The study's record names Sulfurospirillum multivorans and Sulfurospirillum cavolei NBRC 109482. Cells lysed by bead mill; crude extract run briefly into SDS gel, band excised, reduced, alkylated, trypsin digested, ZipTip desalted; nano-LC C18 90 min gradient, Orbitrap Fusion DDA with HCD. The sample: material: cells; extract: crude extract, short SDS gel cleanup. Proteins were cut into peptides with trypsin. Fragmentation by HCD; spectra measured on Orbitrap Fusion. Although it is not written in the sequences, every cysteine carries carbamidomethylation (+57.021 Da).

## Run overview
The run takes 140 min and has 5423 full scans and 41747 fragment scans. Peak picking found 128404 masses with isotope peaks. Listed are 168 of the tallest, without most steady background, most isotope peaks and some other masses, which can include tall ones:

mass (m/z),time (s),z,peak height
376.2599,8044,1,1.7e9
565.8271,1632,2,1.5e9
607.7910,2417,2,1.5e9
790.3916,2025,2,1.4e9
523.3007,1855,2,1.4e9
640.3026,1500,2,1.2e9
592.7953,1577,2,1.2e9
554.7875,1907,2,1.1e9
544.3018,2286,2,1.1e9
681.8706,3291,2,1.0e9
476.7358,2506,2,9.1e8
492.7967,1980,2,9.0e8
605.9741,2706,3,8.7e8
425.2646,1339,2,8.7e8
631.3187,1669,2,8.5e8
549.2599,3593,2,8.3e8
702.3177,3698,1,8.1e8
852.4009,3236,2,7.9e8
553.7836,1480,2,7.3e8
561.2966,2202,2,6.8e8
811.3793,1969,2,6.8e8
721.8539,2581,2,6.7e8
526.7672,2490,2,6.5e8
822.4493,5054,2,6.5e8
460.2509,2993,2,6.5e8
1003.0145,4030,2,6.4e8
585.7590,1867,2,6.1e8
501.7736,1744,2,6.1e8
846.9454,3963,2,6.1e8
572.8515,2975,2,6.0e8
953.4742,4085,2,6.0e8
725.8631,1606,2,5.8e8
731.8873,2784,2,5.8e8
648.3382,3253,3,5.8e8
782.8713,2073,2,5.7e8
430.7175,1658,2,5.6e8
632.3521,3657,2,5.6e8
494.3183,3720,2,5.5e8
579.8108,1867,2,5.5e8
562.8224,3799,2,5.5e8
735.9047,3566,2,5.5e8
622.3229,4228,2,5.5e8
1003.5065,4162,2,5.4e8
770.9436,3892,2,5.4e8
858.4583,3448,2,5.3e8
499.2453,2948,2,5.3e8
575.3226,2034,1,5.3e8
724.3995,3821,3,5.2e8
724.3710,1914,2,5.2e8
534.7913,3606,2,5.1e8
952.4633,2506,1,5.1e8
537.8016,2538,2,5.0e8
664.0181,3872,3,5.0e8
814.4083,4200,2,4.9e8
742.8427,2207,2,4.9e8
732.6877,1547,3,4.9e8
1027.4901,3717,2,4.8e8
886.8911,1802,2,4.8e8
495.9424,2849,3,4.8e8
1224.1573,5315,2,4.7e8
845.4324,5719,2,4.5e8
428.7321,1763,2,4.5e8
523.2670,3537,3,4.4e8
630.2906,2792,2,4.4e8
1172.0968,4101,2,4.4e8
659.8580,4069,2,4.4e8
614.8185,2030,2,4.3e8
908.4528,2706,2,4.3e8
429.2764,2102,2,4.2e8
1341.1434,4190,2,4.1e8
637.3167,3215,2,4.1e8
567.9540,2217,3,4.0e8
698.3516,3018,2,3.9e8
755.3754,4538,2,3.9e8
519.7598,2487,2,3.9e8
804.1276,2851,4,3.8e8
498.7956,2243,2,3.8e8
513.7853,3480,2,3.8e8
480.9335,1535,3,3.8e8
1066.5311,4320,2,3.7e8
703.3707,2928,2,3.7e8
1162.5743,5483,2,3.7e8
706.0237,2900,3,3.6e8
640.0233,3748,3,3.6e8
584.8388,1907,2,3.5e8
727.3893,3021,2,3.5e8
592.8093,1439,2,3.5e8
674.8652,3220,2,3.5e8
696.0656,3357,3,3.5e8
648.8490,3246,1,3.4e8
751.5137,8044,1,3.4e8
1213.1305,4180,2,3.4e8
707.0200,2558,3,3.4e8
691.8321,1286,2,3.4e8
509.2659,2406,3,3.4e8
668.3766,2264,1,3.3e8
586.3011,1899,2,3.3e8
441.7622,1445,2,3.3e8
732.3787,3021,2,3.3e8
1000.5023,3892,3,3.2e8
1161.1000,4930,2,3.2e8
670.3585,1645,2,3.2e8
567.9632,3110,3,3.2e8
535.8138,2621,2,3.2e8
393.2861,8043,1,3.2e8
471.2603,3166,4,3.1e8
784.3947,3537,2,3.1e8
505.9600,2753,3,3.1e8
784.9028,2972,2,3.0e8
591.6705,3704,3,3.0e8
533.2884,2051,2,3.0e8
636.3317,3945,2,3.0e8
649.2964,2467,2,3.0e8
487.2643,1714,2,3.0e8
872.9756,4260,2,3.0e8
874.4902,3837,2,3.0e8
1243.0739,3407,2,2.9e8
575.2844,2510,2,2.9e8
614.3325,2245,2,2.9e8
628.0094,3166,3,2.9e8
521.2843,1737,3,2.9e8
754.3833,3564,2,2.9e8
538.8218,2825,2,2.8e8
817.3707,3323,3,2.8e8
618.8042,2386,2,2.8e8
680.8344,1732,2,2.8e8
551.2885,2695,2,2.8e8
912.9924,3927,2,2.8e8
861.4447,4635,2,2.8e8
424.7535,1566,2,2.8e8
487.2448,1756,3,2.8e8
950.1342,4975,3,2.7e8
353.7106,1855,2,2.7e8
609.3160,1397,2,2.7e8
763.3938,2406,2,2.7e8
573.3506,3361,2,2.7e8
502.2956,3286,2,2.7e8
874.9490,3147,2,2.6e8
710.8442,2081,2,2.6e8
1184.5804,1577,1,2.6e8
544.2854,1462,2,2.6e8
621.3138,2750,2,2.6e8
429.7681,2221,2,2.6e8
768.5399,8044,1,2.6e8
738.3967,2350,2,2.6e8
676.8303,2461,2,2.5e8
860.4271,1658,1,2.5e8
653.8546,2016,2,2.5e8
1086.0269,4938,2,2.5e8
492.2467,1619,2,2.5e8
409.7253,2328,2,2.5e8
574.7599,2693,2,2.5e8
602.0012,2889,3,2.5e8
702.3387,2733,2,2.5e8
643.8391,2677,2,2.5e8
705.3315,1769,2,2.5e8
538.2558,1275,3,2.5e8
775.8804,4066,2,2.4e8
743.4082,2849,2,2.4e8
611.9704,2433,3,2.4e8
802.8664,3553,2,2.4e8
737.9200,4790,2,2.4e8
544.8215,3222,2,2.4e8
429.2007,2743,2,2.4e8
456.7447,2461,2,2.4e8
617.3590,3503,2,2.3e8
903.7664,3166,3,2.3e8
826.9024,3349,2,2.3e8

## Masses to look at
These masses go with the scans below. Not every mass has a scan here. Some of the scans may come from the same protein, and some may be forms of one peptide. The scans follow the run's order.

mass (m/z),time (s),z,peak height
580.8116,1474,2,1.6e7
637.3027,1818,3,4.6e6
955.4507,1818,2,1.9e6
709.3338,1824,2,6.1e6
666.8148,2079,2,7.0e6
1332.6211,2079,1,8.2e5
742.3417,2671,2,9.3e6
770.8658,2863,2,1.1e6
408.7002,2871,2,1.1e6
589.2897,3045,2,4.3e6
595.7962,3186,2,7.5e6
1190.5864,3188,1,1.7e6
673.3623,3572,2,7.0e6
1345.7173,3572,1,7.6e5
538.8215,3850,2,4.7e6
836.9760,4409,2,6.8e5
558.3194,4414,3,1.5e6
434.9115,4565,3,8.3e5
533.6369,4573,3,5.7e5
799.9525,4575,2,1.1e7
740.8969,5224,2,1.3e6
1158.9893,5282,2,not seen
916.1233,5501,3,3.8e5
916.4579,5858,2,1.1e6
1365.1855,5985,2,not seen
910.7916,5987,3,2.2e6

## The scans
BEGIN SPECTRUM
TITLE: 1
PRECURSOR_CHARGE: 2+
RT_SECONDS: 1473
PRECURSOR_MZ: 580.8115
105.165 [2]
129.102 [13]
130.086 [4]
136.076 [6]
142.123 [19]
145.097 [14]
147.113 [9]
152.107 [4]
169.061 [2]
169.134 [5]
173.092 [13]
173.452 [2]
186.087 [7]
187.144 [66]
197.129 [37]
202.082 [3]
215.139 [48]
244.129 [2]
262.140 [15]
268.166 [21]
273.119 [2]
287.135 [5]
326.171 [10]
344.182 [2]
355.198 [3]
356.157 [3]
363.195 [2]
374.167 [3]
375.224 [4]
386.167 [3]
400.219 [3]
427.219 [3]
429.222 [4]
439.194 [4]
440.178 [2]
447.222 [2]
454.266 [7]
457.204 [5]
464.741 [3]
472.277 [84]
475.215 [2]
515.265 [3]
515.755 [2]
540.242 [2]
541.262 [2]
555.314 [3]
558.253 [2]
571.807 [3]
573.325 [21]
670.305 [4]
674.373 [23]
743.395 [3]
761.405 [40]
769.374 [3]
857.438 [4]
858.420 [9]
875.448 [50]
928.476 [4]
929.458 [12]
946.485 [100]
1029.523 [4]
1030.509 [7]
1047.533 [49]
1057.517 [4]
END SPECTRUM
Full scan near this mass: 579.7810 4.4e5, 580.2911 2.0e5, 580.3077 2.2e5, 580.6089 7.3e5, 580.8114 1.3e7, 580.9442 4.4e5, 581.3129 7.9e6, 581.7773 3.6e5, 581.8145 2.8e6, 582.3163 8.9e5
Fragment annotation: 129.102: y1-18, 130.086: y1-17, 145.097: internal TA-28, 147.113: y1, 173.092: internal TA, 186.087: internal AN, 187.144: a2, 197.129: b2-18, 202.082: internal NS, 215.139: b2, 244.129: y2-18, 262.140: y2, 268.166: b3-18, 273.119: internal ANS, 287.135: internal TAN, 326.171: internal PLD, 374.167: internal TANS, 375.224: y3, 400.219: b4, 427.219: internal TPLD, 429.222: y8-18^2, 454.266: y4-18, 464.741: y9-18^2, 472.277: y4, 515.265: y10-18^2, 515.755: y10-17^2, 555.314: y5-18, 571.807: precursor-18^2, 573.325: y5, 674.373: y6, 743.395: y7-18, 761.405: y7, 769.374: b8-17, 857.438: y8-18, 858.420: y8-17, 875.448: y8, 928.476: y9-18, 929.458: y9-17, 946.485: y9, 1029.523: y10-18, 1030.509: y10-17, 1047.533: y10
Best candidate: ITANSTTPLDK
Estimated probability: 99%
Next best: -
From: Transglutaminase-like enzyme (SMUL_2944, A0AA86ANN1)

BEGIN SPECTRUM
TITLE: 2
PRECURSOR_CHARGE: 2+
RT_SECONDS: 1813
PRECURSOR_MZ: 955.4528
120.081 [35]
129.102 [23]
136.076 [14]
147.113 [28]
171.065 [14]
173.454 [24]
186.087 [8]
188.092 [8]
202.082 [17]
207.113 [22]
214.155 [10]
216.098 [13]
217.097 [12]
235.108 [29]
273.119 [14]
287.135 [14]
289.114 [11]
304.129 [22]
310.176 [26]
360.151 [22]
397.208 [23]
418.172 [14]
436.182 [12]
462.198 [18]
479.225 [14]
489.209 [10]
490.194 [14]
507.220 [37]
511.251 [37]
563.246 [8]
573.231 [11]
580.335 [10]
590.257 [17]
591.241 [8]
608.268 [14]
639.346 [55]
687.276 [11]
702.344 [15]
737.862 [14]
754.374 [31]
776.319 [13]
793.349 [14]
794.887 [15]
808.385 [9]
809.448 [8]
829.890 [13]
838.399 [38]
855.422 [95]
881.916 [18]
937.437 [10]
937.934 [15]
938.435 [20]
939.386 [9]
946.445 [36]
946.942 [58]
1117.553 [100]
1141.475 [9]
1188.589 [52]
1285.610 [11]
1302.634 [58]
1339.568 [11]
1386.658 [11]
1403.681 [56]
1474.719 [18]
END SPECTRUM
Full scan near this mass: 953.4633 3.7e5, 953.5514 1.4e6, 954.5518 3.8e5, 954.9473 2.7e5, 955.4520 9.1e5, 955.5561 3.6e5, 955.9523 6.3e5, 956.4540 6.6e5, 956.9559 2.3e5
Fragment annotation: 120.081: immonium F, 129.102: y1-18, 136.076: immonium Y, 147.113: y1, 186.087: internal NA, 202.082: internal SN, 207.113: a2, 216.098: internal TN, 217.097: b2-18, 235.108: b2, 273.119: internal SNA, 287.135: internal NAT, 289.114: internal SSN, 304.129: b3-18, 310.176: y2, 360.151: internal SSNA, 397.208: y3, 418.172: b4-18, 436.182: b4, 479.225: a5, 489.209: b5-18, 490.194: b5-17, 507.220: b5, 511.251: y4, 590.257: b6-18, 591.241: b6-17, 608.268: b6, 639.346: y5, 702.344: y12^2, 737.862: y13^2, 754.374: y6, 776.319: b8-17, 793.349: b8, 794.887: y14^2, 829.890: y15-17^2, 838.399: y15^2, 855.422: y7, 881.916: y16^2, 939.386: b9-17, 946.445: precursor-18^2, 946.942: precursor-17^2, 1117.553: y9, 1188.589: y10, 1285.610: y11-17, 1302.634: y11, 1386.658: y12-17, 1403.681: y12, 1474.719: y13
Best candidate: FSSNATNAYVTDKNSYK
Estimated probability: 99%
Next best: -
From: Transglutaminase-like enzyme (SMUL_2944, A0AA86ANN1)

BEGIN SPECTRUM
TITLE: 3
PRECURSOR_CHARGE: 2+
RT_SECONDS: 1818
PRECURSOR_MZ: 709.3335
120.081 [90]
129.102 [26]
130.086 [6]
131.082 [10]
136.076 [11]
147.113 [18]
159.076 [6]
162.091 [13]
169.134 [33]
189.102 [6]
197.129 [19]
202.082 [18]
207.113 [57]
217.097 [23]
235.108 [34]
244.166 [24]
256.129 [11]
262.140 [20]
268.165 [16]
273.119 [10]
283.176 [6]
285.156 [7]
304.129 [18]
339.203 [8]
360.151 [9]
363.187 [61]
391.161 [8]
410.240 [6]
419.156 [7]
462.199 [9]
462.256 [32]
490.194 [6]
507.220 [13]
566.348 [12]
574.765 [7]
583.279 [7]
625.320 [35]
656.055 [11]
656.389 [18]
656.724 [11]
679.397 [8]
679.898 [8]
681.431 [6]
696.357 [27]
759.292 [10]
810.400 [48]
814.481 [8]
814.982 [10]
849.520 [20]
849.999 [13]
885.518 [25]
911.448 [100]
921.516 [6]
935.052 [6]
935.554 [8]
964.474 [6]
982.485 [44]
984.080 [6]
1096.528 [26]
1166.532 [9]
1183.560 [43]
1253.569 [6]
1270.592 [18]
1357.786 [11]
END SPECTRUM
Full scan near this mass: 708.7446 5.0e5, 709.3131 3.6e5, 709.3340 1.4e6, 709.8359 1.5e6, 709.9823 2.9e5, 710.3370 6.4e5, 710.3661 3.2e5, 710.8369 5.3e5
Compared with scan 2, this peptide measures about 492.24 Da lighter. Shared peaks include that scan's b2, b5 and y1. Shifted by that mass: that scan's y6 to 262.140 (y2 here), y7 to 363.187 (y3 here), y9 to 625.320 (y5 here), y10 to 696.357 (y6 here), y11 to 810.400 (y7 here).
Fragment annotation: 120.081: immonium F, 129.102: y1-18, 130.086: y1-17, 136.076: immonium Y, 147.113: y1, 202.082: internal SN, 207.113: a2, 217.097: b2-18, 235.108: b2, 262.140: y2, 273.119: internal SNA, 304.129: b3-18, 360.151: internal SSNA, 363.187: y3, 419.156: b4-17, 462.256: y4, 490.194: b5-17, 507.220: b5, 583.279: y11-18^2, 625.320: y5, 696.357: y6, 810.400: y7, 911.448: y8, 964.474: y9-18, 982.485: y9, 1096.528: y10, 1166.532: y11-17, 1183.560: y11, 1253.569: y12-17, 1270.592: y12
Best candidate: FSSNATNAYVTDK
Estimated probability: 99%
Next best: -
From: Transglutaminase-like enzyme (SMUL_2944, A0AA86ANN1)

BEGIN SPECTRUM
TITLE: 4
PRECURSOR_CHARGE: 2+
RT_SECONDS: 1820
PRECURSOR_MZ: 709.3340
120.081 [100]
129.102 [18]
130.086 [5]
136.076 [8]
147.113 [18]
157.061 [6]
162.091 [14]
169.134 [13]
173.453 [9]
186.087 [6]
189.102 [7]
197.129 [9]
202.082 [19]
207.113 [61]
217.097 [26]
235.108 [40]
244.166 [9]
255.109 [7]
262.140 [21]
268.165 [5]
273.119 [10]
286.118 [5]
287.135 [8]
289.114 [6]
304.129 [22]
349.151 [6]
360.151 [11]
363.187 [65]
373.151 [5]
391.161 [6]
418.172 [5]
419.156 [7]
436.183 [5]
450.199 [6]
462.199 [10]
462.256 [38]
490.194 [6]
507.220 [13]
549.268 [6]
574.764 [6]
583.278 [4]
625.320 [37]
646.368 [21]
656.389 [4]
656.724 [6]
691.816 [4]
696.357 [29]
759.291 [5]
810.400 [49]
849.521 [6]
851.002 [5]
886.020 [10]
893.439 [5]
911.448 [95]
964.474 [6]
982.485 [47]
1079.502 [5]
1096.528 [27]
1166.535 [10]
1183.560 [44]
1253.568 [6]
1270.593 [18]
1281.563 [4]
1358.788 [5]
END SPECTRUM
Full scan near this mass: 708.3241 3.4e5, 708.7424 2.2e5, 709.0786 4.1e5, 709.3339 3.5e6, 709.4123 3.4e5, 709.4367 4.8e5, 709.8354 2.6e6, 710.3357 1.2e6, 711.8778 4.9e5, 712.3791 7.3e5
Same precursor as scan 3 and at about the same time. Recurring here: that scan's y5, y6, y7, y8, y9, y10, y11 and y12.
Fragment annotation: 120.081: immonium F, 129.102: y1-18, 130.086: y1-17, 136.076: immonium Y, 147.113: y1, 186.087: internal NA, 202.082: internal SN, 207.113: a2, 217.097: b2-18, 235.108: b2, 255.109: internal SNA-18, 262.140: y2, 273.119: internal SNA, 287.135: internal NAT, 289.114: internal SSN, 304.129: b3-18, 349.151: internal NAY, 360.151: internal SSNA, 363.187: y3, 418.172: b4-18, 419.156: b4-17, 436.183: b4, 450.199: internal TNAY, 462.256: y4, 490.194: b5-17, 507.220: b5, 583.278: y11-18^2, 625.320: y5, 696.357: y6, 810.400: y7, 893.439: y8-18, 911.448: y8, 964.474: y9-18, 982.485: y9, 1079.502: y10-17, 1096.528: y10, 1166.535: y11-17, 1183.560: y11, 1270.593: y12
Best candidate: FSSNATNAYVTDK
Estimated probability: 99%
Next best: -
From: Transglutaminase-like enzyme (SMUL_2944, A0AA86ANN1)

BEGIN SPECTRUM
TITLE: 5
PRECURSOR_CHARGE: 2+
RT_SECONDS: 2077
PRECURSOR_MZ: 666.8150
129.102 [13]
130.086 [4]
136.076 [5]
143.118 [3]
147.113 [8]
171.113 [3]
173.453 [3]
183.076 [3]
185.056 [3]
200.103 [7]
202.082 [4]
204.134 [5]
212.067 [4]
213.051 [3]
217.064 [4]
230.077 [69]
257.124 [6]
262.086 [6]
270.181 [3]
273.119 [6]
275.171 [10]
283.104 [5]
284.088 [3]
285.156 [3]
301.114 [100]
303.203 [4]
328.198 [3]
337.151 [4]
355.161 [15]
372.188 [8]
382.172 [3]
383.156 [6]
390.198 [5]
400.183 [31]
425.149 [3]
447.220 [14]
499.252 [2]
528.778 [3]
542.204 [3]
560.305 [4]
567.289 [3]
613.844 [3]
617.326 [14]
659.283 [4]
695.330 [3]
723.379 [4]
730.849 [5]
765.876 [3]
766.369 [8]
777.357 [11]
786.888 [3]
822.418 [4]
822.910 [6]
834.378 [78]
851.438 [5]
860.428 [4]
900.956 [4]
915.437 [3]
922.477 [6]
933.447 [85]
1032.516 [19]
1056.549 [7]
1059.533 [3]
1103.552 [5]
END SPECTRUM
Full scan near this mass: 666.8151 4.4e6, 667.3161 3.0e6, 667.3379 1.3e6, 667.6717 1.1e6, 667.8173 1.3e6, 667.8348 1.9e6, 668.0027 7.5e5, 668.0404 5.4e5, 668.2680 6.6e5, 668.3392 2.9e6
Fragment annotation: 129.102: y1-18, 130.086: y1-17, 143.118: internal AV-28, 147.113: y1, 171.113: internal AV, 202.082: a2, 204.134: y2, 212.067: b2-18, 213.051: b2-17, 230.077: b2, 270.181: internal AVV, 273.119: a3, 275.171: y3, 283.104: b3-18, 284.088: b3-17, 285.156: internal NAV, 301.114: b3, 372.188: y4-18, 382.172: b4-18, 383.156: b4-17, 390.198: y4, 400.183: b4, 447.220: y5, 499.252: b5, 560.305: y6, 617.326: y7, 777.357: y8, 834.378: y9, 915.437: y10-18, 933.447: y10, 1032.516: y11, 1103.552: y12
Best candidate: DNAVVGCGLGDAGK
Estimated probability: 99%
Next best: -
From: Transglutaminase-like enzyme (SMUL_2944, A0AA86ANN1)

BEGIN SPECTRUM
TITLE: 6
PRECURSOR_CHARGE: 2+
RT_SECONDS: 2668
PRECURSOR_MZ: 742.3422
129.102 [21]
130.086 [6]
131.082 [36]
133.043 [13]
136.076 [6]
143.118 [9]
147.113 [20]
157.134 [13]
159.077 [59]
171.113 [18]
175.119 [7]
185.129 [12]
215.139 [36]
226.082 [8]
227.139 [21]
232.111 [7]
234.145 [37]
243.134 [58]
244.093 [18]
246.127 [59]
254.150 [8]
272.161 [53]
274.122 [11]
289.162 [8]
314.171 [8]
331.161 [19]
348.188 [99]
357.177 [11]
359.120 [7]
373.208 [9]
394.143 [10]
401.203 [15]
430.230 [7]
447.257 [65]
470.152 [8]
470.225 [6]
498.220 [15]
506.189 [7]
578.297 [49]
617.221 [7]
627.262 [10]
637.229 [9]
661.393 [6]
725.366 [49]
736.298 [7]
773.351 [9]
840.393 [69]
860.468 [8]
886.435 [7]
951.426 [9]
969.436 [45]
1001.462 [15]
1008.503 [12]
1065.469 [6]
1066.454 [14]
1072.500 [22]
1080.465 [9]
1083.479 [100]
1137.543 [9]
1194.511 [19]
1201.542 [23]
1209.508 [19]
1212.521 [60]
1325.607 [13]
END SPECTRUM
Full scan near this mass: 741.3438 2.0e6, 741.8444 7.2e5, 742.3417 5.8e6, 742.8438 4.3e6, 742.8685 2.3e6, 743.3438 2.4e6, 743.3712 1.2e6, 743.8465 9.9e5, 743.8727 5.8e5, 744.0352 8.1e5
Fragment annotation: 129.102: y1-18, 130.086: y1-17, 131.082: a2, 147.113: y1, 157.134: internal AL-28, 159.077: b2, 185.129: internal AL, 215.139: internal LE-28, 226.082: internal EN-18, 234.145: y2, 243.134: internal LE, 244.093: internal EN, 254.150: b3-18, 272.161: b3, 314.171: internal ALE, 331.161: y3-17, 348.188: y3, 357.177: internal LEN, 359.120: internal NED, 373.208: a4, 394.143: internal DFM, 401.203: b4, 430.230: y4-17, 447.257: y4, 498.220: b5-17, 506.189: internal NEDF, 578.297: y5, 627.262: b6-17, 725.366: y6, 840.393: y7, 951.426: y8-18, 969.436: y8, 1065.469: y9-18, 1066.454: y9-17, 1083.479: y9, 1194.511: y10-18, 1212.521: y10, 1325.607: y11
Best candidate: SALENEDFMVNSK
Estimated probability: 99%
Next best: -
From: Thoeris protein ThsB TIR-like domain-containing protein (SMUL_2553, A0AA86E0C4)

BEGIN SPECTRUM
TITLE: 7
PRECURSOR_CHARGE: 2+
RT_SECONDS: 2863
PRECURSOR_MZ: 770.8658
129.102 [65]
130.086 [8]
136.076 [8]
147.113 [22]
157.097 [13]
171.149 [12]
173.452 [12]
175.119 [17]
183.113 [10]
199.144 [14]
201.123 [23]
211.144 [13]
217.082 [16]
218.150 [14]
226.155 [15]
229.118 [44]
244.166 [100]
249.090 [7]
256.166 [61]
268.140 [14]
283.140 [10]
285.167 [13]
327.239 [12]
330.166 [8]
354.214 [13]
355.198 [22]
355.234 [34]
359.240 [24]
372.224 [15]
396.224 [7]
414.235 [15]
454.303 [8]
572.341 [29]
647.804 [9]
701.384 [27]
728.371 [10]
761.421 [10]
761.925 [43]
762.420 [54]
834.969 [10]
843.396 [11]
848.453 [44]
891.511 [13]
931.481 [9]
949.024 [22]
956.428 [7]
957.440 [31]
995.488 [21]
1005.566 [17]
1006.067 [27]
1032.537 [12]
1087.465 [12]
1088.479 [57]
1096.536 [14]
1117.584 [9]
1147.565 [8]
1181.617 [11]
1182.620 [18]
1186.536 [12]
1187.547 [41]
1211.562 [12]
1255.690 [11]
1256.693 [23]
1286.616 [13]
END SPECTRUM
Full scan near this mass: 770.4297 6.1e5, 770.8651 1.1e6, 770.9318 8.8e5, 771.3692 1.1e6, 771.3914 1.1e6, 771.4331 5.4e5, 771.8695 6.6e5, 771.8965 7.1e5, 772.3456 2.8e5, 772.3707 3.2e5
Fragment annotation: 129.102: y1-18, 130.086: y1-17, 147.113: y1, 201.123: a2, 226.155: y2-18, 229.118: b2, 244.166: y2, 330.166: b3, 354.214: y3-18, 355.198: y3-17, 372.224: y3, 572.341: y5, 647.804: y11-18^2, 701.384: y6, 848.453: y7, 995.488: y8, 1032.537: y9-64, 1096.536: y9, 1147.565: y10-64, 1211.562: y10
Best candidate: LDTDTM(+15.99)FESLQPK
Estimated probability: 99%
Next best: -
From: Colicin V production protein-like (SMUL_0756, A0AA86DYV2)

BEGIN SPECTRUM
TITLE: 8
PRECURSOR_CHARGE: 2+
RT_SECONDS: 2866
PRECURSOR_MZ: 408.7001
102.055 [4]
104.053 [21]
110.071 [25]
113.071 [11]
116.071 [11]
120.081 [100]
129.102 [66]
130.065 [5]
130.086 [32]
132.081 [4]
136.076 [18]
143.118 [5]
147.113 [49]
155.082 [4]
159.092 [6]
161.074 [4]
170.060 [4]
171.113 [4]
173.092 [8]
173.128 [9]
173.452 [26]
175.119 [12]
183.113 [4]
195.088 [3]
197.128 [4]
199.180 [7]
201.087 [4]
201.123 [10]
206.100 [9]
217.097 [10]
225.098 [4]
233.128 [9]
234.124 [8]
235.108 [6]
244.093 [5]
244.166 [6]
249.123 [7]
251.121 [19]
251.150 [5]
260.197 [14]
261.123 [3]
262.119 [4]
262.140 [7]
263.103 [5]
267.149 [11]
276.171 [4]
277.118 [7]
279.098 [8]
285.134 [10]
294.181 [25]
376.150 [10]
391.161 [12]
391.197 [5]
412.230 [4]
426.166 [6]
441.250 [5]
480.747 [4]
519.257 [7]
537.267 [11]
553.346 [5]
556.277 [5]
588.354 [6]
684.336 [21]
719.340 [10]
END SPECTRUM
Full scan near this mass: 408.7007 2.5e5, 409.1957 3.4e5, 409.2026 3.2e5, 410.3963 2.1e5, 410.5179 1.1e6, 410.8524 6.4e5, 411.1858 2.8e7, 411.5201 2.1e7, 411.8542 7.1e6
Fragment annotation: 102.055: immonium E, 104.053: immonium M, 129.102: y1-18, 130.086: y1-17, 147.113: y1, 260.197: y2, 426.166: b4
Best candidate: (-17.03)-QNEAMIK
Estimated probability: 50%
Next best: -
From: Sensor domain-containing diguanylate cyclase (CFH80_00745, A0A2D3WKZ6), if the peptide is right

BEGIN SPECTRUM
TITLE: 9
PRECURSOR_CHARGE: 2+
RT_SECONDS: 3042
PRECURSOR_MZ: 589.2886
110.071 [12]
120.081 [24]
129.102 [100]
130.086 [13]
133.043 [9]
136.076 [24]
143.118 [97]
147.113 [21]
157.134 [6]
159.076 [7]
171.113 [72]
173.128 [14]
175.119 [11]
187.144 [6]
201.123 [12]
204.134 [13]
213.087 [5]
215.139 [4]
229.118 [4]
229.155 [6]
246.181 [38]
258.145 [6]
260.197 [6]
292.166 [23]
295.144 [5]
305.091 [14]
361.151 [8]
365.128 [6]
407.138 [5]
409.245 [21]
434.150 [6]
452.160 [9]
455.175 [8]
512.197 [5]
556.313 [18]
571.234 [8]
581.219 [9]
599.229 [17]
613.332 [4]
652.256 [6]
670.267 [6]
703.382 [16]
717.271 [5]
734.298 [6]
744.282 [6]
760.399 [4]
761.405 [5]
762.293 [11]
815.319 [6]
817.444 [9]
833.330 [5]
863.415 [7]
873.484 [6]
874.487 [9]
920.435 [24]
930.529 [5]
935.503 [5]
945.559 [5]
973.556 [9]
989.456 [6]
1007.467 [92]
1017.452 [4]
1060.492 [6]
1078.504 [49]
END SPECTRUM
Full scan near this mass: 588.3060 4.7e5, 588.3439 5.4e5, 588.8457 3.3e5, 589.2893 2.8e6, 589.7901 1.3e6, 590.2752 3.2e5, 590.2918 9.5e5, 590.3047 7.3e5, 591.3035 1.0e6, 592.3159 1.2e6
Fragment annotation: 120.081: immonium F, 133.043: immonium C(cam), 136.076: immonium Y, 143.118: a2, 159.076: internal AS, 171.113: b2, 229.155: y2-17, 246.181: y2, 258.145: b3, 292.166: internal YK, 295.144: internal FF, 305.091: internal SGC, 365.128: internal GCF, 409.245: y3, 452.160: internal SGCF, 455.175: internal CFF, 512.197: internal GCFF, 556.313: y4, 703.382: y5, 863.415: y6, 920.435: y7, 989.456: y8-18, 1007.467: y8, 1060.492: b9, 1078.504: y9
Best candidate: VASGCFFYKV
Estimated probability: 99%
Next best: -
From: Thoeris protein ThsB TIR-like domain-containing protein (SMUL_2553, A0AA86E0C4)

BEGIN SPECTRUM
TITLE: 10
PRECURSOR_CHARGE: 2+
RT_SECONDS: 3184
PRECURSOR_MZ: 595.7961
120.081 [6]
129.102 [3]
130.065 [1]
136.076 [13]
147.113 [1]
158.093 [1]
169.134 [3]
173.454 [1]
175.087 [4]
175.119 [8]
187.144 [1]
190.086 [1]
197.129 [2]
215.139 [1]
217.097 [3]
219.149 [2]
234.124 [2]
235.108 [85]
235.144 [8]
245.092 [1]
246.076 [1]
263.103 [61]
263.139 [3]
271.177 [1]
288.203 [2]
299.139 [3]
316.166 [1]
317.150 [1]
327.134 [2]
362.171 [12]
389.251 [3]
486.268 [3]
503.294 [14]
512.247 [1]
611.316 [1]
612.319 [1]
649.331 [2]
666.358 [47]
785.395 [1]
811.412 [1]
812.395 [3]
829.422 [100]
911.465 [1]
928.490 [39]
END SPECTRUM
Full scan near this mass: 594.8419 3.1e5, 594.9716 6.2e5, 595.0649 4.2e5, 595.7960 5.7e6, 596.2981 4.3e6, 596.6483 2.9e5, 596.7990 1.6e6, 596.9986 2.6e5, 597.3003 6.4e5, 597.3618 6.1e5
Fragment annotation: 120.081: immonium F, 136.076: immonium Y, 158.093: y1-17, 175.119: y1, 187.144: internal TL-28, 197.129: internal TL-18, 215.139: internal TL, 235.108: a2, 235.144: internal VY-28, 245.092: b2-18, 263.103: b2, 263.139: internal VY, 271.177: y2-17, 288.203: y2, 299.139: internal YY-28, 327.134: internal YY, 362.171: b3, 389.251: y3, 486.268: y4-17, 503.294: y4, 649.331: y5-17, 666.358: y5, 811.412: y6-18, 812.395: y6-17, 829.422: y6, 911.465: y7-17, 928.490: y7
Best candidate: DFVYYNTLR
Estimated probability: 99%
Next best: -
From: Thoeris protein ThsB TIR-like domain-containing protein (SMUL_2553, A0AA86E0C4)

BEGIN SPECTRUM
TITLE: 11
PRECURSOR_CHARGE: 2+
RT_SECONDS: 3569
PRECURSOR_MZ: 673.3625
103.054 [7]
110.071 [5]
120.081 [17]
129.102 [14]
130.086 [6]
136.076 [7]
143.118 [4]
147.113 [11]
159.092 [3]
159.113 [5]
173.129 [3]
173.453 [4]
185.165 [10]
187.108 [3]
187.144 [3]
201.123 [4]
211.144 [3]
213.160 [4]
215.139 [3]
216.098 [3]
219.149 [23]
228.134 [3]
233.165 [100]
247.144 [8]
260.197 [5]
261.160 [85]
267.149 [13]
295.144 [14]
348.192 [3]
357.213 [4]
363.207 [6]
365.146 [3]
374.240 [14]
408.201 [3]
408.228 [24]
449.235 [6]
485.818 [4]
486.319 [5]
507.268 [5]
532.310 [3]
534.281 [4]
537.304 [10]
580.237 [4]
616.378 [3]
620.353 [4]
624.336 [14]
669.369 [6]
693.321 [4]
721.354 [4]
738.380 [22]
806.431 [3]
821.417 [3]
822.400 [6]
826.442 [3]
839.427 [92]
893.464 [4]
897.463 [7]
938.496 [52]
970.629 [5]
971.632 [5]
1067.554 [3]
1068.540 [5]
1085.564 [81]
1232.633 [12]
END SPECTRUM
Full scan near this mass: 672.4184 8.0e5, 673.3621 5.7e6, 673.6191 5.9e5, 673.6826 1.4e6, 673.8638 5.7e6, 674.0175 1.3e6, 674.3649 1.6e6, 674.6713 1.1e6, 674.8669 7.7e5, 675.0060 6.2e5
Fragment annotation: 120.081: immonium F, 129.102: y1-18, 130.086: y1-17, 136.076: immonium Y, 147.113: y1, 173.129: internal VT-28, 201.123: internal VT, 216.098: internal TN, 219.149: internal FV-28, 228.134: internal NL, 233.165: a2, 247.144: internal FV, 260.197: y2, 261.160: b2, 267.149: internal FF-28, 295.144: internal FF, 348.192: internal FVT, 357.213: y3-17, 365.146: internal NSY, 374.240: y3, 408.228: b3, 534.281: y9-18^2, 537.304: y4, 624.336: y5, 721.354: y6-17, 738.380: y6, 821.417: y7-18, 822.400: y7-17, 839.427: y7, 938.496: y8, 1067.554: y9-18, 1068.540: y9-17, 1085.564: y9, 1232.633: y10
Best candidate: IFFVTNSYNLK
Estimated probability: 99%
Next best: -
From: Transglutaminase-like enzyme (SMUL_2944, A0AA86ANN1)
Likely co-fragmented peptide: AAGAHVLWSIDPMHGNTIK, 3+, precursor 673.35. Ions: 408.201: b5, 507.268: b6, 532.310: y5, 620.353: b7, 669.369: y6, 806.431: b8, 893.464: b9, 897.463: y8

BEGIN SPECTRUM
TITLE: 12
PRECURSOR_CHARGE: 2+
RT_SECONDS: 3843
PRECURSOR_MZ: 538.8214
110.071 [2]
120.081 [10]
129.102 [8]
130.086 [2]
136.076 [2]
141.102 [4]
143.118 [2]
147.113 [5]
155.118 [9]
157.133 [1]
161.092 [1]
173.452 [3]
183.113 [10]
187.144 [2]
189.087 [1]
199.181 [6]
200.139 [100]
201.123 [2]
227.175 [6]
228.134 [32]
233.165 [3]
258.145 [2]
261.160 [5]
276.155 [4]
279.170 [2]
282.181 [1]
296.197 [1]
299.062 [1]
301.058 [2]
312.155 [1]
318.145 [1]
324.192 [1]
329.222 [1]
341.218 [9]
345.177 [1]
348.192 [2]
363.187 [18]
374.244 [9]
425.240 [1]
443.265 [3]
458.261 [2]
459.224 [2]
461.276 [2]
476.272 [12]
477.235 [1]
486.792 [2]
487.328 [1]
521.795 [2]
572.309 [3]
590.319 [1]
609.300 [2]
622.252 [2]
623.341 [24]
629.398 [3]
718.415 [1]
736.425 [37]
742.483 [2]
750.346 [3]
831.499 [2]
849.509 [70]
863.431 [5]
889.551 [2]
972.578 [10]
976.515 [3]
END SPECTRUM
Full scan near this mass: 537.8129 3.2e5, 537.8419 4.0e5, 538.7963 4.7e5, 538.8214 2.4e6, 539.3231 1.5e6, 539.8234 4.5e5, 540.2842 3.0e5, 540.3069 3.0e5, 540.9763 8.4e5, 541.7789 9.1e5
Fragment annotation: 120.081: immonium F, 129.102: y1-18, 130.086: y1-17, 147.113: y1, 183.113: internal LS-18, 199.181: internal II-28, 200.139: a2, 201.123: internal LS, 227.175: internal II, 228.134: b2, 233.165: internal LF-28, 258.145: y2-18, 261.160: internal LF, 276.155: y2, 324.192: b3-17, 341.218: b3, 345.177: y3-18, 348.192: internal FLS, 363.187: y3, 374.244: internal ILF, 458.261: y4-18, 461.276: internal LFLS, 476.272: y4, 477.235: internal FLSE, 487.328: internal IILF, 623.341: y5, 718.415: y6-18, 736.425: y6, 831.499: y7-18, 849.509: y7
Best candidate: NIILFLSEK
Estimated probability: 99%
Next best: -
From: Thoeris protein ThsB TIR-like domain-containing protein (SMUL_2553, A0AA86E0C4)

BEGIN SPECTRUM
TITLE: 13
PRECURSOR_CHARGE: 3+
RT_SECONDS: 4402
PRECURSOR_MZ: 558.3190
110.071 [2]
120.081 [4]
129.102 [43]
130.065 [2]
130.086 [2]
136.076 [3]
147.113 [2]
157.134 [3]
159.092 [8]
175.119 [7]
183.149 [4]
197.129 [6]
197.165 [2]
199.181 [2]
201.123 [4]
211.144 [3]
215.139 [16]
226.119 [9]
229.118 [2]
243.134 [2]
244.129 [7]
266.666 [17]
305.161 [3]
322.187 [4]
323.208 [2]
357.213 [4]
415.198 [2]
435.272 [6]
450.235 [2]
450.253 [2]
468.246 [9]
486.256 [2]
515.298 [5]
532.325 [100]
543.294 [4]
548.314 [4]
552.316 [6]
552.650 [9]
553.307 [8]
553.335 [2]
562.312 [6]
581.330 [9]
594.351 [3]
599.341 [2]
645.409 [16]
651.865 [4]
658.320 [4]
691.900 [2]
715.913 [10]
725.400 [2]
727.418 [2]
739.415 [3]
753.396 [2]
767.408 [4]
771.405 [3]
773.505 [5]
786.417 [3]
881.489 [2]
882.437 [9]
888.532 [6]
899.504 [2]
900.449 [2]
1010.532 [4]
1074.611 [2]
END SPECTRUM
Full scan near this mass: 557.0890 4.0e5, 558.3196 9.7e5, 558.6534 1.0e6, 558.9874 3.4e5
Fragment annotation: 120.081: immonium F, 159.092: immonium W, 175.119: y1, 183.149: internal LP-28, 201.123: internal DL-28, 211.144: internal LP, 215.139: a2, 229.118: internal DL, 243.134: b2, 244.129: internal KD, 266.666: y4^2, 305.161: y2-17, 322.187: y2, 323.208: y5^2, 357.213: internal IKD, 415.198: internal DLW, 435.272: y3, 468.246: b4-18, 486.256: b4, 515.298: y4-17, 532.325: y4, 543.294: internal KDLW, 552.316: precursor-18^3, 552.650: precursor-18^3+i, 562.312: b9-18^2, 581.330: b5-18, 594.351: y9^2, 599.341: b5, 645.409: y5, 651.865: y10^2, 715.913: y11^2, 767.408: b6-18, 773.505: y6, 882.437: b7-18, 888.532: y7, 900.449: b7, 1010.532: b8-18, 1074.611: y8
Best candidate: EIKDLWDKLPIFR
Estimated probability: 99%
Next best: -
From: Thoeris protein ThsB TIR-like domain-containing protein (SMUL_2553, A0AA86E0C4)

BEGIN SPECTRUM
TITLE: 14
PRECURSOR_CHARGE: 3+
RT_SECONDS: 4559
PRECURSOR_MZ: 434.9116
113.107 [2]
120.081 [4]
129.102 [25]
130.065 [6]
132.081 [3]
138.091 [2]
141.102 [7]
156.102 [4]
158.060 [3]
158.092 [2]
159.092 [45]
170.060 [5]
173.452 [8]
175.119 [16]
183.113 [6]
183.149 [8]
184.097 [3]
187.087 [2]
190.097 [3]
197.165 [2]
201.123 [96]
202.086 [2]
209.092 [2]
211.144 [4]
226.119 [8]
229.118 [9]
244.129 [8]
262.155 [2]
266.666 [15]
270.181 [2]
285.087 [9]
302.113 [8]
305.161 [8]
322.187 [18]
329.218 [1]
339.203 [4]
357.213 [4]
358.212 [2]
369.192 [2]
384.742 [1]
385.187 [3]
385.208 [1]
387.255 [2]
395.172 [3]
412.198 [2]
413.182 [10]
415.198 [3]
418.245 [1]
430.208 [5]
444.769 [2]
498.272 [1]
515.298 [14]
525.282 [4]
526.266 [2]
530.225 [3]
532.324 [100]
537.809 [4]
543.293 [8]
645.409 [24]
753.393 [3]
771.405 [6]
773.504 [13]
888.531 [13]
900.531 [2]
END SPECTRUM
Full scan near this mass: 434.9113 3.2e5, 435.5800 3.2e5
Relative to scan 13, this peptide measures about 370.22 Da lighter. Shared peaks include that scan's y1, y2, y4, y4^2, y5, y6 and y7. Moved by the same mass: scan 13's b5 to 229.118 (b2 here), b7 to 530.225 (b4 here).
Fragment annotation: 120.081: immonium F, 158.092: y1-17, 159.092: immonium W, 175.119: y1, 183.149: internal LP-28, 201.123: a2, 211.144: internal LP, 229.118: b2, 244.129: internal DK, 266.666: y4^2, 302.113: internal WD, 305.161: y2-17, 322.187: y2, 357.213: internal DKL, 358.212: internal PIF, 387.255: y6^2, 415.198: b3, 418.245: y3-17, 430.208: internal WDK, 444.769: y7^2, 515.298: y4-17, 530.225: b4, 532.324: y4, 537.809: y8^2, 543.293: internal LWDK, 645.409: y5, 753.393: b6-18, 771.405: b6, 773.504: y6, 888.531: y7
Best candidate: DLWDKLPIFR
Estimated probability: 99%
Next best: -
From: Thoeris protein ThsB TIR-like domain-containing protein (SMUL_2553, A0AA86E0C4)

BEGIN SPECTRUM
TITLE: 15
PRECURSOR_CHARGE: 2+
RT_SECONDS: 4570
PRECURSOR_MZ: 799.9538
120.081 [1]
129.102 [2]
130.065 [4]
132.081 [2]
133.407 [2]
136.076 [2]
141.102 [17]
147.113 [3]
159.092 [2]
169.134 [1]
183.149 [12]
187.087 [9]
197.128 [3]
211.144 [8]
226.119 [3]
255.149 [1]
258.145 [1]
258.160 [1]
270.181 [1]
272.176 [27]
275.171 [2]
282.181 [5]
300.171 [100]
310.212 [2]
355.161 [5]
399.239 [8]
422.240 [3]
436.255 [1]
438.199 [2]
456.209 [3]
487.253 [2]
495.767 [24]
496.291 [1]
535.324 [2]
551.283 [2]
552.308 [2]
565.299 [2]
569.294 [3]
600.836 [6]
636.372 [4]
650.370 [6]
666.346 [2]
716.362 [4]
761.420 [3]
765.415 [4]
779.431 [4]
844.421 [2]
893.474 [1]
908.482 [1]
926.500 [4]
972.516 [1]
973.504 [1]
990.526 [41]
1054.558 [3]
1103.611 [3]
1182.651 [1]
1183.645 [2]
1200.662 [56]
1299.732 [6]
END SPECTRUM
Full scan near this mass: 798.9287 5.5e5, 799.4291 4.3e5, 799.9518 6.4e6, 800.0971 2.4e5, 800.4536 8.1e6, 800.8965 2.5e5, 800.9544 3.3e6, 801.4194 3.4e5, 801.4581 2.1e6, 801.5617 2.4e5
Fragment annotation: 120.081: immonium F, 129.102: y1-18, 147.113: y1, 159.092: immonium W, 169.134: internal VP-28, 183.149: internal PL-28, 197.128: internal VP, 211.144: internal PL, 226.119: internal PQ, 258.145: y2-17, 272.176: a2, 275.171: y2, 300.171: b2, 310.212: internal VPL, 355.161: internal PQE, 399.239: b3, 422.240: y3, 436.255: internal PLPQ, 456.209: internal PQET, 487.253: y8-17^2, 495.767: y8^2, 496.291: b4, 535.324: y4, 552.308: y9^2, 565.299: internal PLPQE, 569.294: internal PQETL, 600.836: y10^2, 636.372: y5, 650.370: y11^2, 666.346: internal PLPQET, 716.362: internal PQETLF, 765.415: y6, 893.474: y7, 972.516: y8-18, 973.504: y8-17, 990.526: y8, 1103.611: y9, 1182.651: y10-18, 1183.645: y10-17, 1200.662: y10, 1299.732: y11
Best candidate: LWVPLPQETLFQK
Estimated probability: 99%
Next best: -
From: Transglutaminase-like enzyme (SMUL_2944, A0AA86ANN1)

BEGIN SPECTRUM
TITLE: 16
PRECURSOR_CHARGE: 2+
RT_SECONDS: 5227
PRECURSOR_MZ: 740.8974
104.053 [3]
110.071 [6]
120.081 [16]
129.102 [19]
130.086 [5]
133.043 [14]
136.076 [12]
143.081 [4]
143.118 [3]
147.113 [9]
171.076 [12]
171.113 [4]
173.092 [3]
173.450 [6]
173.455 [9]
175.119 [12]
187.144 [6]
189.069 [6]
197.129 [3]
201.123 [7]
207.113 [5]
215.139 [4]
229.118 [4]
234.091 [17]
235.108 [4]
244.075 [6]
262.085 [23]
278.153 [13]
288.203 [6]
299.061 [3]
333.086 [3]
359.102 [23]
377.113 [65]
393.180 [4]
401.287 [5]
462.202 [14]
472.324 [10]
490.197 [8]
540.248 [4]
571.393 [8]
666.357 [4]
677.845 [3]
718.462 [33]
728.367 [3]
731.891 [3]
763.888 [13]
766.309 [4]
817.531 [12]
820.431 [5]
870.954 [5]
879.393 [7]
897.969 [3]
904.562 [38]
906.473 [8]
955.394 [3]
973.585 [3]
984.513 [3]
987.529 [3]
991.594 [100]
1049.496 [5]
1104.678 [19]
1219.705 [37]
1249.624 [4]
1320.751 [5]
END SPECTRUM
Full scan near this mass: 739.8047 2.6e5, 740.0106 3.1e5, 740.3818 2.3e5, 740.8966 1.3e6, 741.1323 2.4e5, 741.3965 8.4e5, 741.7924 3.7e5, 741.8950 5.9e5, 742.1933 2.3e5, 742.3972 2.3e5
Fragment annotation: 120.081: immonium F, 133.043: a1, 143.118: internal VA-28, 171.113: internal VA, 175.119: y1, 201.123: internal IS, 229.118: internal DI, 234.091: a2, 244.075: b2-18, 262.085: b2, 288.203: y2, 359.102: b3-18, 377.113: b3, 401.287: y3, 462.202: a4, 472.324: y4, 490.197: b4, 571.393: y5, 718.462: y6, 731.891: precursor-18^2, 817.531: y7, 904.562: y8, 973.585: y9-18, 991.594: y9, 1104.678: y10, 1219.705: y11, 1320.751: y12
Best candidate: CTDISSVFVALLR
Estimated probability: 99%
Next best: -
From: Transglutaminase-like enzyme (SMUL_2944, A0AA86ANN1)
Likely co-fragmented peptide: FSPTM(+15.99)EGLLGVATLATGRPVYLEFDMK, 4+, precursor 740.63. Ions: 147.113: y1, 235.108: b2, 278.153: y2, 393.180: y3, 540.248: y4, 766.309: b7, 879.393: b8, 1049.496: b10

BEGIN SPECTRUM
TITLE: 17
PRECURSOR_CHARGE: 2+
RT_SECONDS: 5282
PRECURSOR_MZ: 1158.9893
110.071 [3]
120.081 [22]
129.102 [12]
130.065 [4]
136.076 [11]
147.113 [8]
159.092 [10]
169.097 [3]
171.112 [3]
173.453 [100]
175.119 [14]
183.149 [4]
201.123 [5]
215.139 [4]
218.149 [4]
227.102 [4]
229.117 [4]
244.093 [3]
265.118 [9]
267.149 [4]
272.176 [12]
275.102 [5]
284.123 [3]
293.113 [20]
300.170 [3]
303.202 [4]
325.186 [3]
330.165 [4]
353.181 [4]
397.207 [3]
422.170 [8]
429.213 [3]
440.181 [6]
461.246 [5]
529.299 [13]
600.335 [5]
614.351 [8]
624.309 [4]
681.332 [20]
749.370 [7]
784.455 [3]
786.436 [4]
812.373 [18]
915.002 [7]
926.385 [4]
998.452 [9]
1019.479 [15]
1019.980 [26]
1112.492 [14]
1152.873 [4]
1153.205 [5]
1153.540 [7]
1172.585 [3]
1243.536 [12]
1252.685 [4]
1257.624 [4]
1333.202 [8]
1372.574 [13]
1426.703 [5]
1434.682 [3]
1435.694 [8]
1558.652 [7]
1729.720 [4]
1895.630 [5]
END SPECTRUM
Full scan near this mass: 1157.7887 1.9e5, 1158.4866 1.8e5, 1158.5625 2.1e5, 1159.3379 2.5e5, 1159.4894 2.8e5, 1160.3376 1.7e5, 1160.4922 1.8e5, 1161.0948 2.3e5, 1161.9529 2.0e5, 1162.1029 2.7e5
Fragment annotation: 120.081: immonium F, 136.076: immonium Y, 159.092: immonium W, 175.119: y1, 265.118: a2, 275.102: b2-18, 293.113: b2, 422.170: b3-18, 440.181: b3, 461.246: y4, 624.309: y5, 681.332: y6, 812.373: y7, 926.385: b7-18, 998.452: y8, 1112.492: y9, 1243.536: y10, 1372.574: y11, 1558.652: y12, 1729.720: y14
Best candidate: EYFFGNWEMNWMGYNTAR selected as M+1
Estimated probability: 99%
Next best: -
From: Transglutaminase-like enzyme (SMUL_2944, A0AA86ANN1)

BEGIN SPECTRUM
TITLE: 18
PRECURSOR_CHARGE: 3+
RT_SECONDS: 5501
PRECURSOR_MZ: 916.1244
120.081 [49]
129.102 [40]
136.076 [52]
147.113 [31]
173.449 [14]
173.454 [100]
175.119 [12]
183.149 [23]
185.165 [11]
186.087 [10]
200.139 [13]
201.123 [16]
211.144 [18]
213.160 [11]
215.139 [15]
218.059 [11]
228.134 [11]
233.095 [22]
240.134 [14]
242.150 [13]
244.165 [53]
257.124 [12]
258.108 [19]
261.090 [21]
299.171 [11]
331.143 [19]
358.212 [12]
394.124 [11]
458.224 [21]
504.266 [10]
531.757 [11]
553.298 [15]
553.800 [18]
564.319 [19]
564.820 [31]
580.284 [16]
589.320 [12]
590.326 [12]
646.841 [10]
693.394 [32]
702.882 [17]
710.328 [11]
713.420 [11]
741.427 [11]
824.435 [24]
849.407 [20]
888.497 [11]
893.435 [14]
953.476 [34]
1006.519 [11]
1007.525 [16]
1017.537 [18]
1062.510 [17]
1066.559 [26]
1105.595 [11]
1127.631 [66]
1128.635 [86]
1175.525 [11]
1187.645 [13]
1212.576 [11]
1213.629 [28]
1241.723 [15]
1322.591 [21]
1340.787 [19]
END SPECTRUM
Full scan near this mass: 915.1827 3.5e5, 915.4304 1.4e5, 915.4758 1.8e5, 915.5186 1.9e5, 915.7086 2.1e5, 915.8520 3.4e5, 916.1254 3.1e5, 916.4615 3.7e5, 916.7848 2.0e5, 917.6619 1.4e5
Fragment annotation: 120.081: immonium F, 129.102: y1-18, 136.076: immonium Y, 147.113: y1, 233.095: a2, 261.090: b2, 358.212: internal FPL, 693.394: y6, 710.328: b12^2, 824.435: y7, 953.476: y8, 1066.559: y9, 1175.525: b10, 1213.629: y10, 1322.591: b11
Best candidate: MEPYVAHSIM(+15.99)FPLFLEMGNYIVK selected as M+1
Estimated probability: 70%
Next best: MEPYVAH(+15.99)SIMFPLFLEMGNYIVK selected as M+1 (15%)
The fragments leave the site open.
From: Colicin V production protein-like (SMUL_0756, A0AA86DYV2)

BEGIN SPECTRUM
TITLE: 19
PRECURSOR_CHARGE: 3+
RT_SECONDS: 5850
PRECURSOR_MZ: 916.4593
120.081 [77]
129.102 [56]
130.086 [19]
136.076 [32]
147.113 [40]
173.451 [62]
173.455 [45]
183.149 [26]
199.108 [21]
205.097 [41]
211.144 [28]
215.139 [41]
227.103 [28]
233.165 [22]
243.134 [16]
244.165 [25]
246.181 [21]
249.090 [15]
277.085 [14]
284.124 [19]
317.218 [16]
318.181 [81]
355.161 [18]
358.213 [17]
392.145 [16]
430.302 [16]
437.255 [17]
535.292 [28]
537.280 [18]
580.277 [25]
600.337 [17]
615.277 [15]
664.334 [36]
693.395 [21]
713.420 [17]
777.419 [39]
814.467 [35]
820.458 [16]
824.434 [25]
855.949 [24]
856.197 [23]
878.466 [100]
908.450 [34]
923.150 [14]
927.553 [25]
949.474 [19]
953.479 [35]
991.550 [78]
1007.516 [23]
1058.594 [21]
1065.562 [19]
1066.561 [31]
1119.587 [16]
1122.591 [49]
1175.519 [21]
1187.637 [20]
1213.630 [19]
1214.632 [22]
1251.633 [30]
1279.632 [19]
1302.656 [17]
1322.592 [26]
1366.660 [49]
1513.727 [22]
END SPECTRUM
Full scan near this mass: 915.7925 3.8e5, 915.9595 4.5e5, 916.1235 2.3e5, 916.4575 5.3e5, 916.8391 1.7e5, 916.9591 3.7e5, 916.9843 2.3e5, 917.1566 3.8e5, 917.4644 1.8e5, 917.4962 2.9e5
Fragment annotation: 120.081: immonium F, 129.102: y1-18, 130.086: y1-17, 136.076: immonium Y, 147.113: y1, 246.181: y2, 249.090: a2, 277.085: b2, 358.213: internal FPL, 600.337: internal PLFLE, 693.395: y6, 824.434: y7, 953.479: y8, 1066.561: y9, 1175.519: b10, 1213.630: y10, 1214.632: y10+i, 1322.592: b11
Best candidate: M(+15.99)EPYVAHSIMFPLFLEMGNYIVK selected as M+2
Estimated probability: 55%
Next best: MEPYVAHSIM(+15.99)FPLFLEMGNYIVK selected as M+2 (25%); MEPYVAH(+15.99)SIMFPLFLEMGNYIVK selected as M+2 (5%)
The fragments leave the site open.
From: Colicin V production protein-like (SMUL_0756, A0AA86DYV2)

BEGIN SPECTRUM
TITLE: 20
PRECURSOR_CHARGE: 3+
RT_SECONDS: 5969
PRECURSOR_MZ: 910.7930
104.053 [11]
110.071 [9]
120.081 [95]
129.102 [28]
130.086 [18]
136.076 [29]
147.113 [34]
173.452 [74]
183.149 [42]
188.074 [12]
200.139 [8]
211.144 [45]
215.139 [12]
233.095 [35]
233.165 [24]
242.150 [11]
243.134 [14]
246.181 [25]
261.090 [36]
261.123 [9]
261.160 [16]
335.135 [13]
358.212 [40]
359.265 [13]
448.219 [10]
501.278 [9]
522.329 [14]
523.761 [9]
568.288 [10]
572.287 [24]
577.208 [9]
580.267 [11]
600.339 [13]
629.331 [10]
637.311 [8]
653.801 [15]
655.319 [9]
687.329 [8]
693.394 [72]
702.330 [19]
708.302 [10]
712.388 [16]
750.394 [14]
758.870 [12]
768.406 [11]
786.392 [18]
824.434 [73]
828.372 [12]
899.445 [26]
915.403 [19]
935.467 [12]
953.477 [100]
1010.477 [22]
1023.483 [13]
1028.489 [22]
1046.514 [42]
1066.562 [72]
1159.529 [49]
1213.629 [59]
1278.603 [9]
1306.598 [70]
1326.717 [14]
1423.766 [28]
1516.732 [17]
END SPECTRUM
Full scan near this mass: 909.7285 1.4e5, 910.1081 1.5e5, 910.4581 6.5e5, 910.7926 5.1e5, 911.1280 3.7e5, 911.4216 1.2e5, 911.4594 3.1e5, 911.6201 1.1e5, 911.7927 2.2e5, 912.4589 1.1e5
Fragment annotation: 104.053: immonium M, 110.071: immonium H, 120.081: immonium F, 129.102: y1-18, 130.086: y1-17, 136.076: immonium Y, 147.113: y1, 183.149: internal PL-28, 211.144: internal PL, 215.139: internal LE-28, 233.095: a2, 233.165: internal LF-28, 243.134: internal LE, 246.181: y2, 261.090: b2, 261.123: internal PY, 261.160: internal LF, 335.135: internal GNY, 358.212: internal FPL, 359.265: y3, 448.219: internal GNYI, 522.329: y4, 568.288: internal PYVAH, 580.267: b10^2, 600.339: internal PLFLE, 653.801: b11^2, 655.319: internal PYVAHS, 693.394: y6, 702.330: b12^2, 712.388: y12^2, 758.870: b13^2, 824.434: y7, 828.372: b7, 915.403: b8, 935.467: y8-18, 953.477: y8, 1010.477: b9-18, 1028.489: b9, 1066.562: y9, 1159.529: b10, 1213.629: y10, 1278.603: a11, 1306.598: b11, 1326.717: y11, 1423.766: y12, 1516.732: b13
Best candidate: MEPYVAHSIMFPLFLEMGNYIVK selected as M+1
Estimated probability: 99%
Next best: -
From: Colicin V production protein-like (SMUL_0756, A0AA86DYV2)

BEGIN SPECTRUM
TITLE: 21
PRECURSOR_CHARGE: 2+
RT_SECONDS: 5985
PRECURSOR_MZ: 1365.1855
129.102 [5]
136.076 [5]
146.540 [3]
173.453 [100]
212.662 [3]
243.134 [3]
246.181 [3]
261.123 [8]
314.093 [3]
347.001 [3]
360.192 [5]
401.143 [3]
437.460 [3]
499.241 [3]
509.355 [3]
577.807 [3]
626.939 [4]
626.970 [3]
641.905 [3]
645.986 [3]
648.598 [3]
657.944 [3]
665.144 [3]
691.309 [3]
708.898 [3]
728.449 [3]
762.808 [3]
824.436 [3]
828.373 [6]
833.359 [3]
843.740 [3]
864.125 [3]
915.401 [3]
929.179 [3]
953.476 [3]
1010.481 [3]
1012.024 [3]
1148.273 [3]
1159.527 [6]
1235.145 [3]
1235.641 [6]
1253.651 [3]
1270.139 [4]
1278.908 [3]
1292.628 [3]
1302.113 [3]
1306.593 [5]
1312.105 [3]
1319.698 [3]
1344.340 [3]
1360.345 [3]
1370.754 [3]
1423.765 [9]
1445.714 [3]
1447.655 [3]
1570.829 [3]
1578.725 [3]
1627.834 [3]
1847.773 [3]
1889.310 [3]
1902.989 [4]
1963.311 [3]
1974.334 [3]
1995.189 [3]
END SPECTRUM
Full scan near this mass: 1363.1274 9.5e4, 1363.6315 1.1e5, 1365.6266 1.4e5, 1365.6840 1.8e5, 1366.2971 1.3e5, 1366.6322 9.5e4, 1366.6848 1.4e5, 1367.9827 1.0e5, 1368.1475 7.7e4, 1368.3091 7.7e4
Fragment annotation: 129.102: y1-18, 136.076: immonium Y, 246.181: y2, 691.309: b6, 824.436: y7, 828.373: b7, 915.401: b8, 953.476: y8, 1010.481: b9-18, 1159.527: b10, 1235.145: y21^2, 1235.641: y21^2+i, 1306.593: b11, 1423.765: y12, 1570.829: y13
Best candidate: MEPYVAHSIMFPLFLEMGNYIVK
Estimated probability: 90%
Next best: -
From: Colicin V production protein-like (SMUL_0756, A0AA86DYV2)

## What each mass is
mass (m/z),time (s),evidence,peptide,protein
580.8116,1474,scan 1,ITANSTTPLDK,Transglutaminase-like enzyme (A0AA86ANN1)
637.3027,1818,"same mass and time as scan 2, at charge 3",FSSNATNAYVTDKNSYK,Transglutaminase-like enzyme (A0AA86ANN1)
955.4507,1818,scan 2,FSSNATNAYVTDKNSYK,Transglutaminase-like enzyme (A0AA86ANN1)
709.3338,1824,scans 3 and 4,FSSNATNAYVTDK,Transglutaminase-like enzyme (A0AA86ANN1)
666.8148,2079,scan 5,DNAVVGCGLGDAGK,Transglutaminase-like enzyme (A0AA86ANN1)
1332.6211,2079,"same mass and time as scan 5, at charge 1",DNAVVGCGLGDAGK,Transglutaminase-like enzyme (A0AA86ANN1)
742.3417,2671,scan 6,SALENEDFMVNSK,Thoeris protein ThsB TIR-like domain-containing protein (A0AA86E0C4)
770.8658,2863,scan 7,LDTDTM(+15.99)FESLQPK,Colicin V production protein-like (A0AA86DYV2)
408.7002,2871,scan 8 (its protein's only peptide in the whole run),(-17.03)-QNEAMIK (only a guess),"Sensor domain-containing diguanylate cyclase (A0A2D3WKZ6), if the peptide is right (rests on one peptide)"
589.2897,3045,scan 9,VASGCFFYKV,Thoeris protein ThsB TIR-like domain-containing protein (A0AA86E0C4)
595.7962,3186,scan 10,DFVYYNTLR,Thoeris protein ThsB TIR-like domain-containing protein (A0AA86E0C4)
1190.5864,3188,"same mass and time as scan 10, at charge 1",DFVYYNTLR,Thoeris protein ThsB TIR-like domain-containing protein (A0AA86E0C4)
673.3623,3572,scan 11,IFFVTNSYNLK,Transglutaminase-like enzyme (A0AA86ANN1)
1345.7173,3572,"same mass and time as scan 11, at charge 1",IFFVTNSYNLK,Transglutaminase-like enzyme (A0AA86ANN1)
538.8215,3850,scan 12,NIILFLSEK,Thoeris protein ThsB TIR-like domain-containing protein (A0AA86E0C4)
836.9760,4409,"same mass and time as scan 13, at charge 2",EIKDLWDKLPIFR,Thoeris protein ThsB TIR-like domain-containing protein (A0AA86E0C4)
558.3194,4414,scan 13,EIKDLWDKLPIFR,Thoeris protein ThsB TIR-like domain-containing protein (A0AA86E0C4)
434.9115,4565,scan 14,DLWDKLPIFR,Thoeris protein ThsB TIR-like domain-containing protein (A0AA86E0C4)
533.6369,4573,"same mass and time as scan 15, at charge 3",LWVPLPQETLFQK,Transglutaminase-like enzyme (A0AA86ANN1)
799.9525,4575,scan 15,LWVPLPQETLFQK,Transglutaminase-like enzyme (A0AA86ANN1)
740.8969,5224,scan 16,CTDISSVFVALLR,Transglutaminase-like enzyme (A0AA86ANN1)
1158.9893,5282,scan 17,EYFFGNWEMNWMGYNTAR selected as M+1,Transglutaminase-like enzyme (A0AA86ANN1)
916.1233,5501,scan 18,MEPYVAHSIM(+15.99)FPLFLEMGNYIVK selected as M+1 (site uncertain),Colicin V production protein-like (A0AA86DYV2)
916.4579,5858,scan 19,M(+15.99)EPYVAHSIMFPLFLEMGNYIVK selected as M+2 (site uncertain),Colicin V production protein-like (A0AA86DYV2)
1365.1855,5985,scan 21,MEPYVAHSIMFPLFLEMGNYIVK,Colicin V production protein-like (A0AA86DYV2)
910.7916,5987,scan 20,MEPYVAHSIMFPLFLEMGNYIVK selected as M+1,Colicin V production protein-like (A0AA86DYV2)

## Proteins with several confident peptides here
- Scans 1, 2, 3, 4, 5, 11, 15, 16 and 17: 8 peptides of Transglutaminase-like enzyme (SMUL_2944, A0AA86ANN1). These scans cover residues 37-47, 57-69, 75-91, 158-168, 183-196, 207-219 and 299-316 of its 362 residues.
- Scans 6, 9, 10, 12, 13 and 14: 6 peptides of Thoeris protein ThsB TIR-like domain-containing protein (SMUL_2553, A0AA86E0C4). These scans cover residues 29-37, 81-89, 133-145 and 165-187 of its 187 residues.
- Scans 7, 18, 19, 20 and 21: 2 peptides of Colicin V production protein-like (SMUL_0756, A0AA86DYV2). These scans cover residues 137-172 of its 179 residues.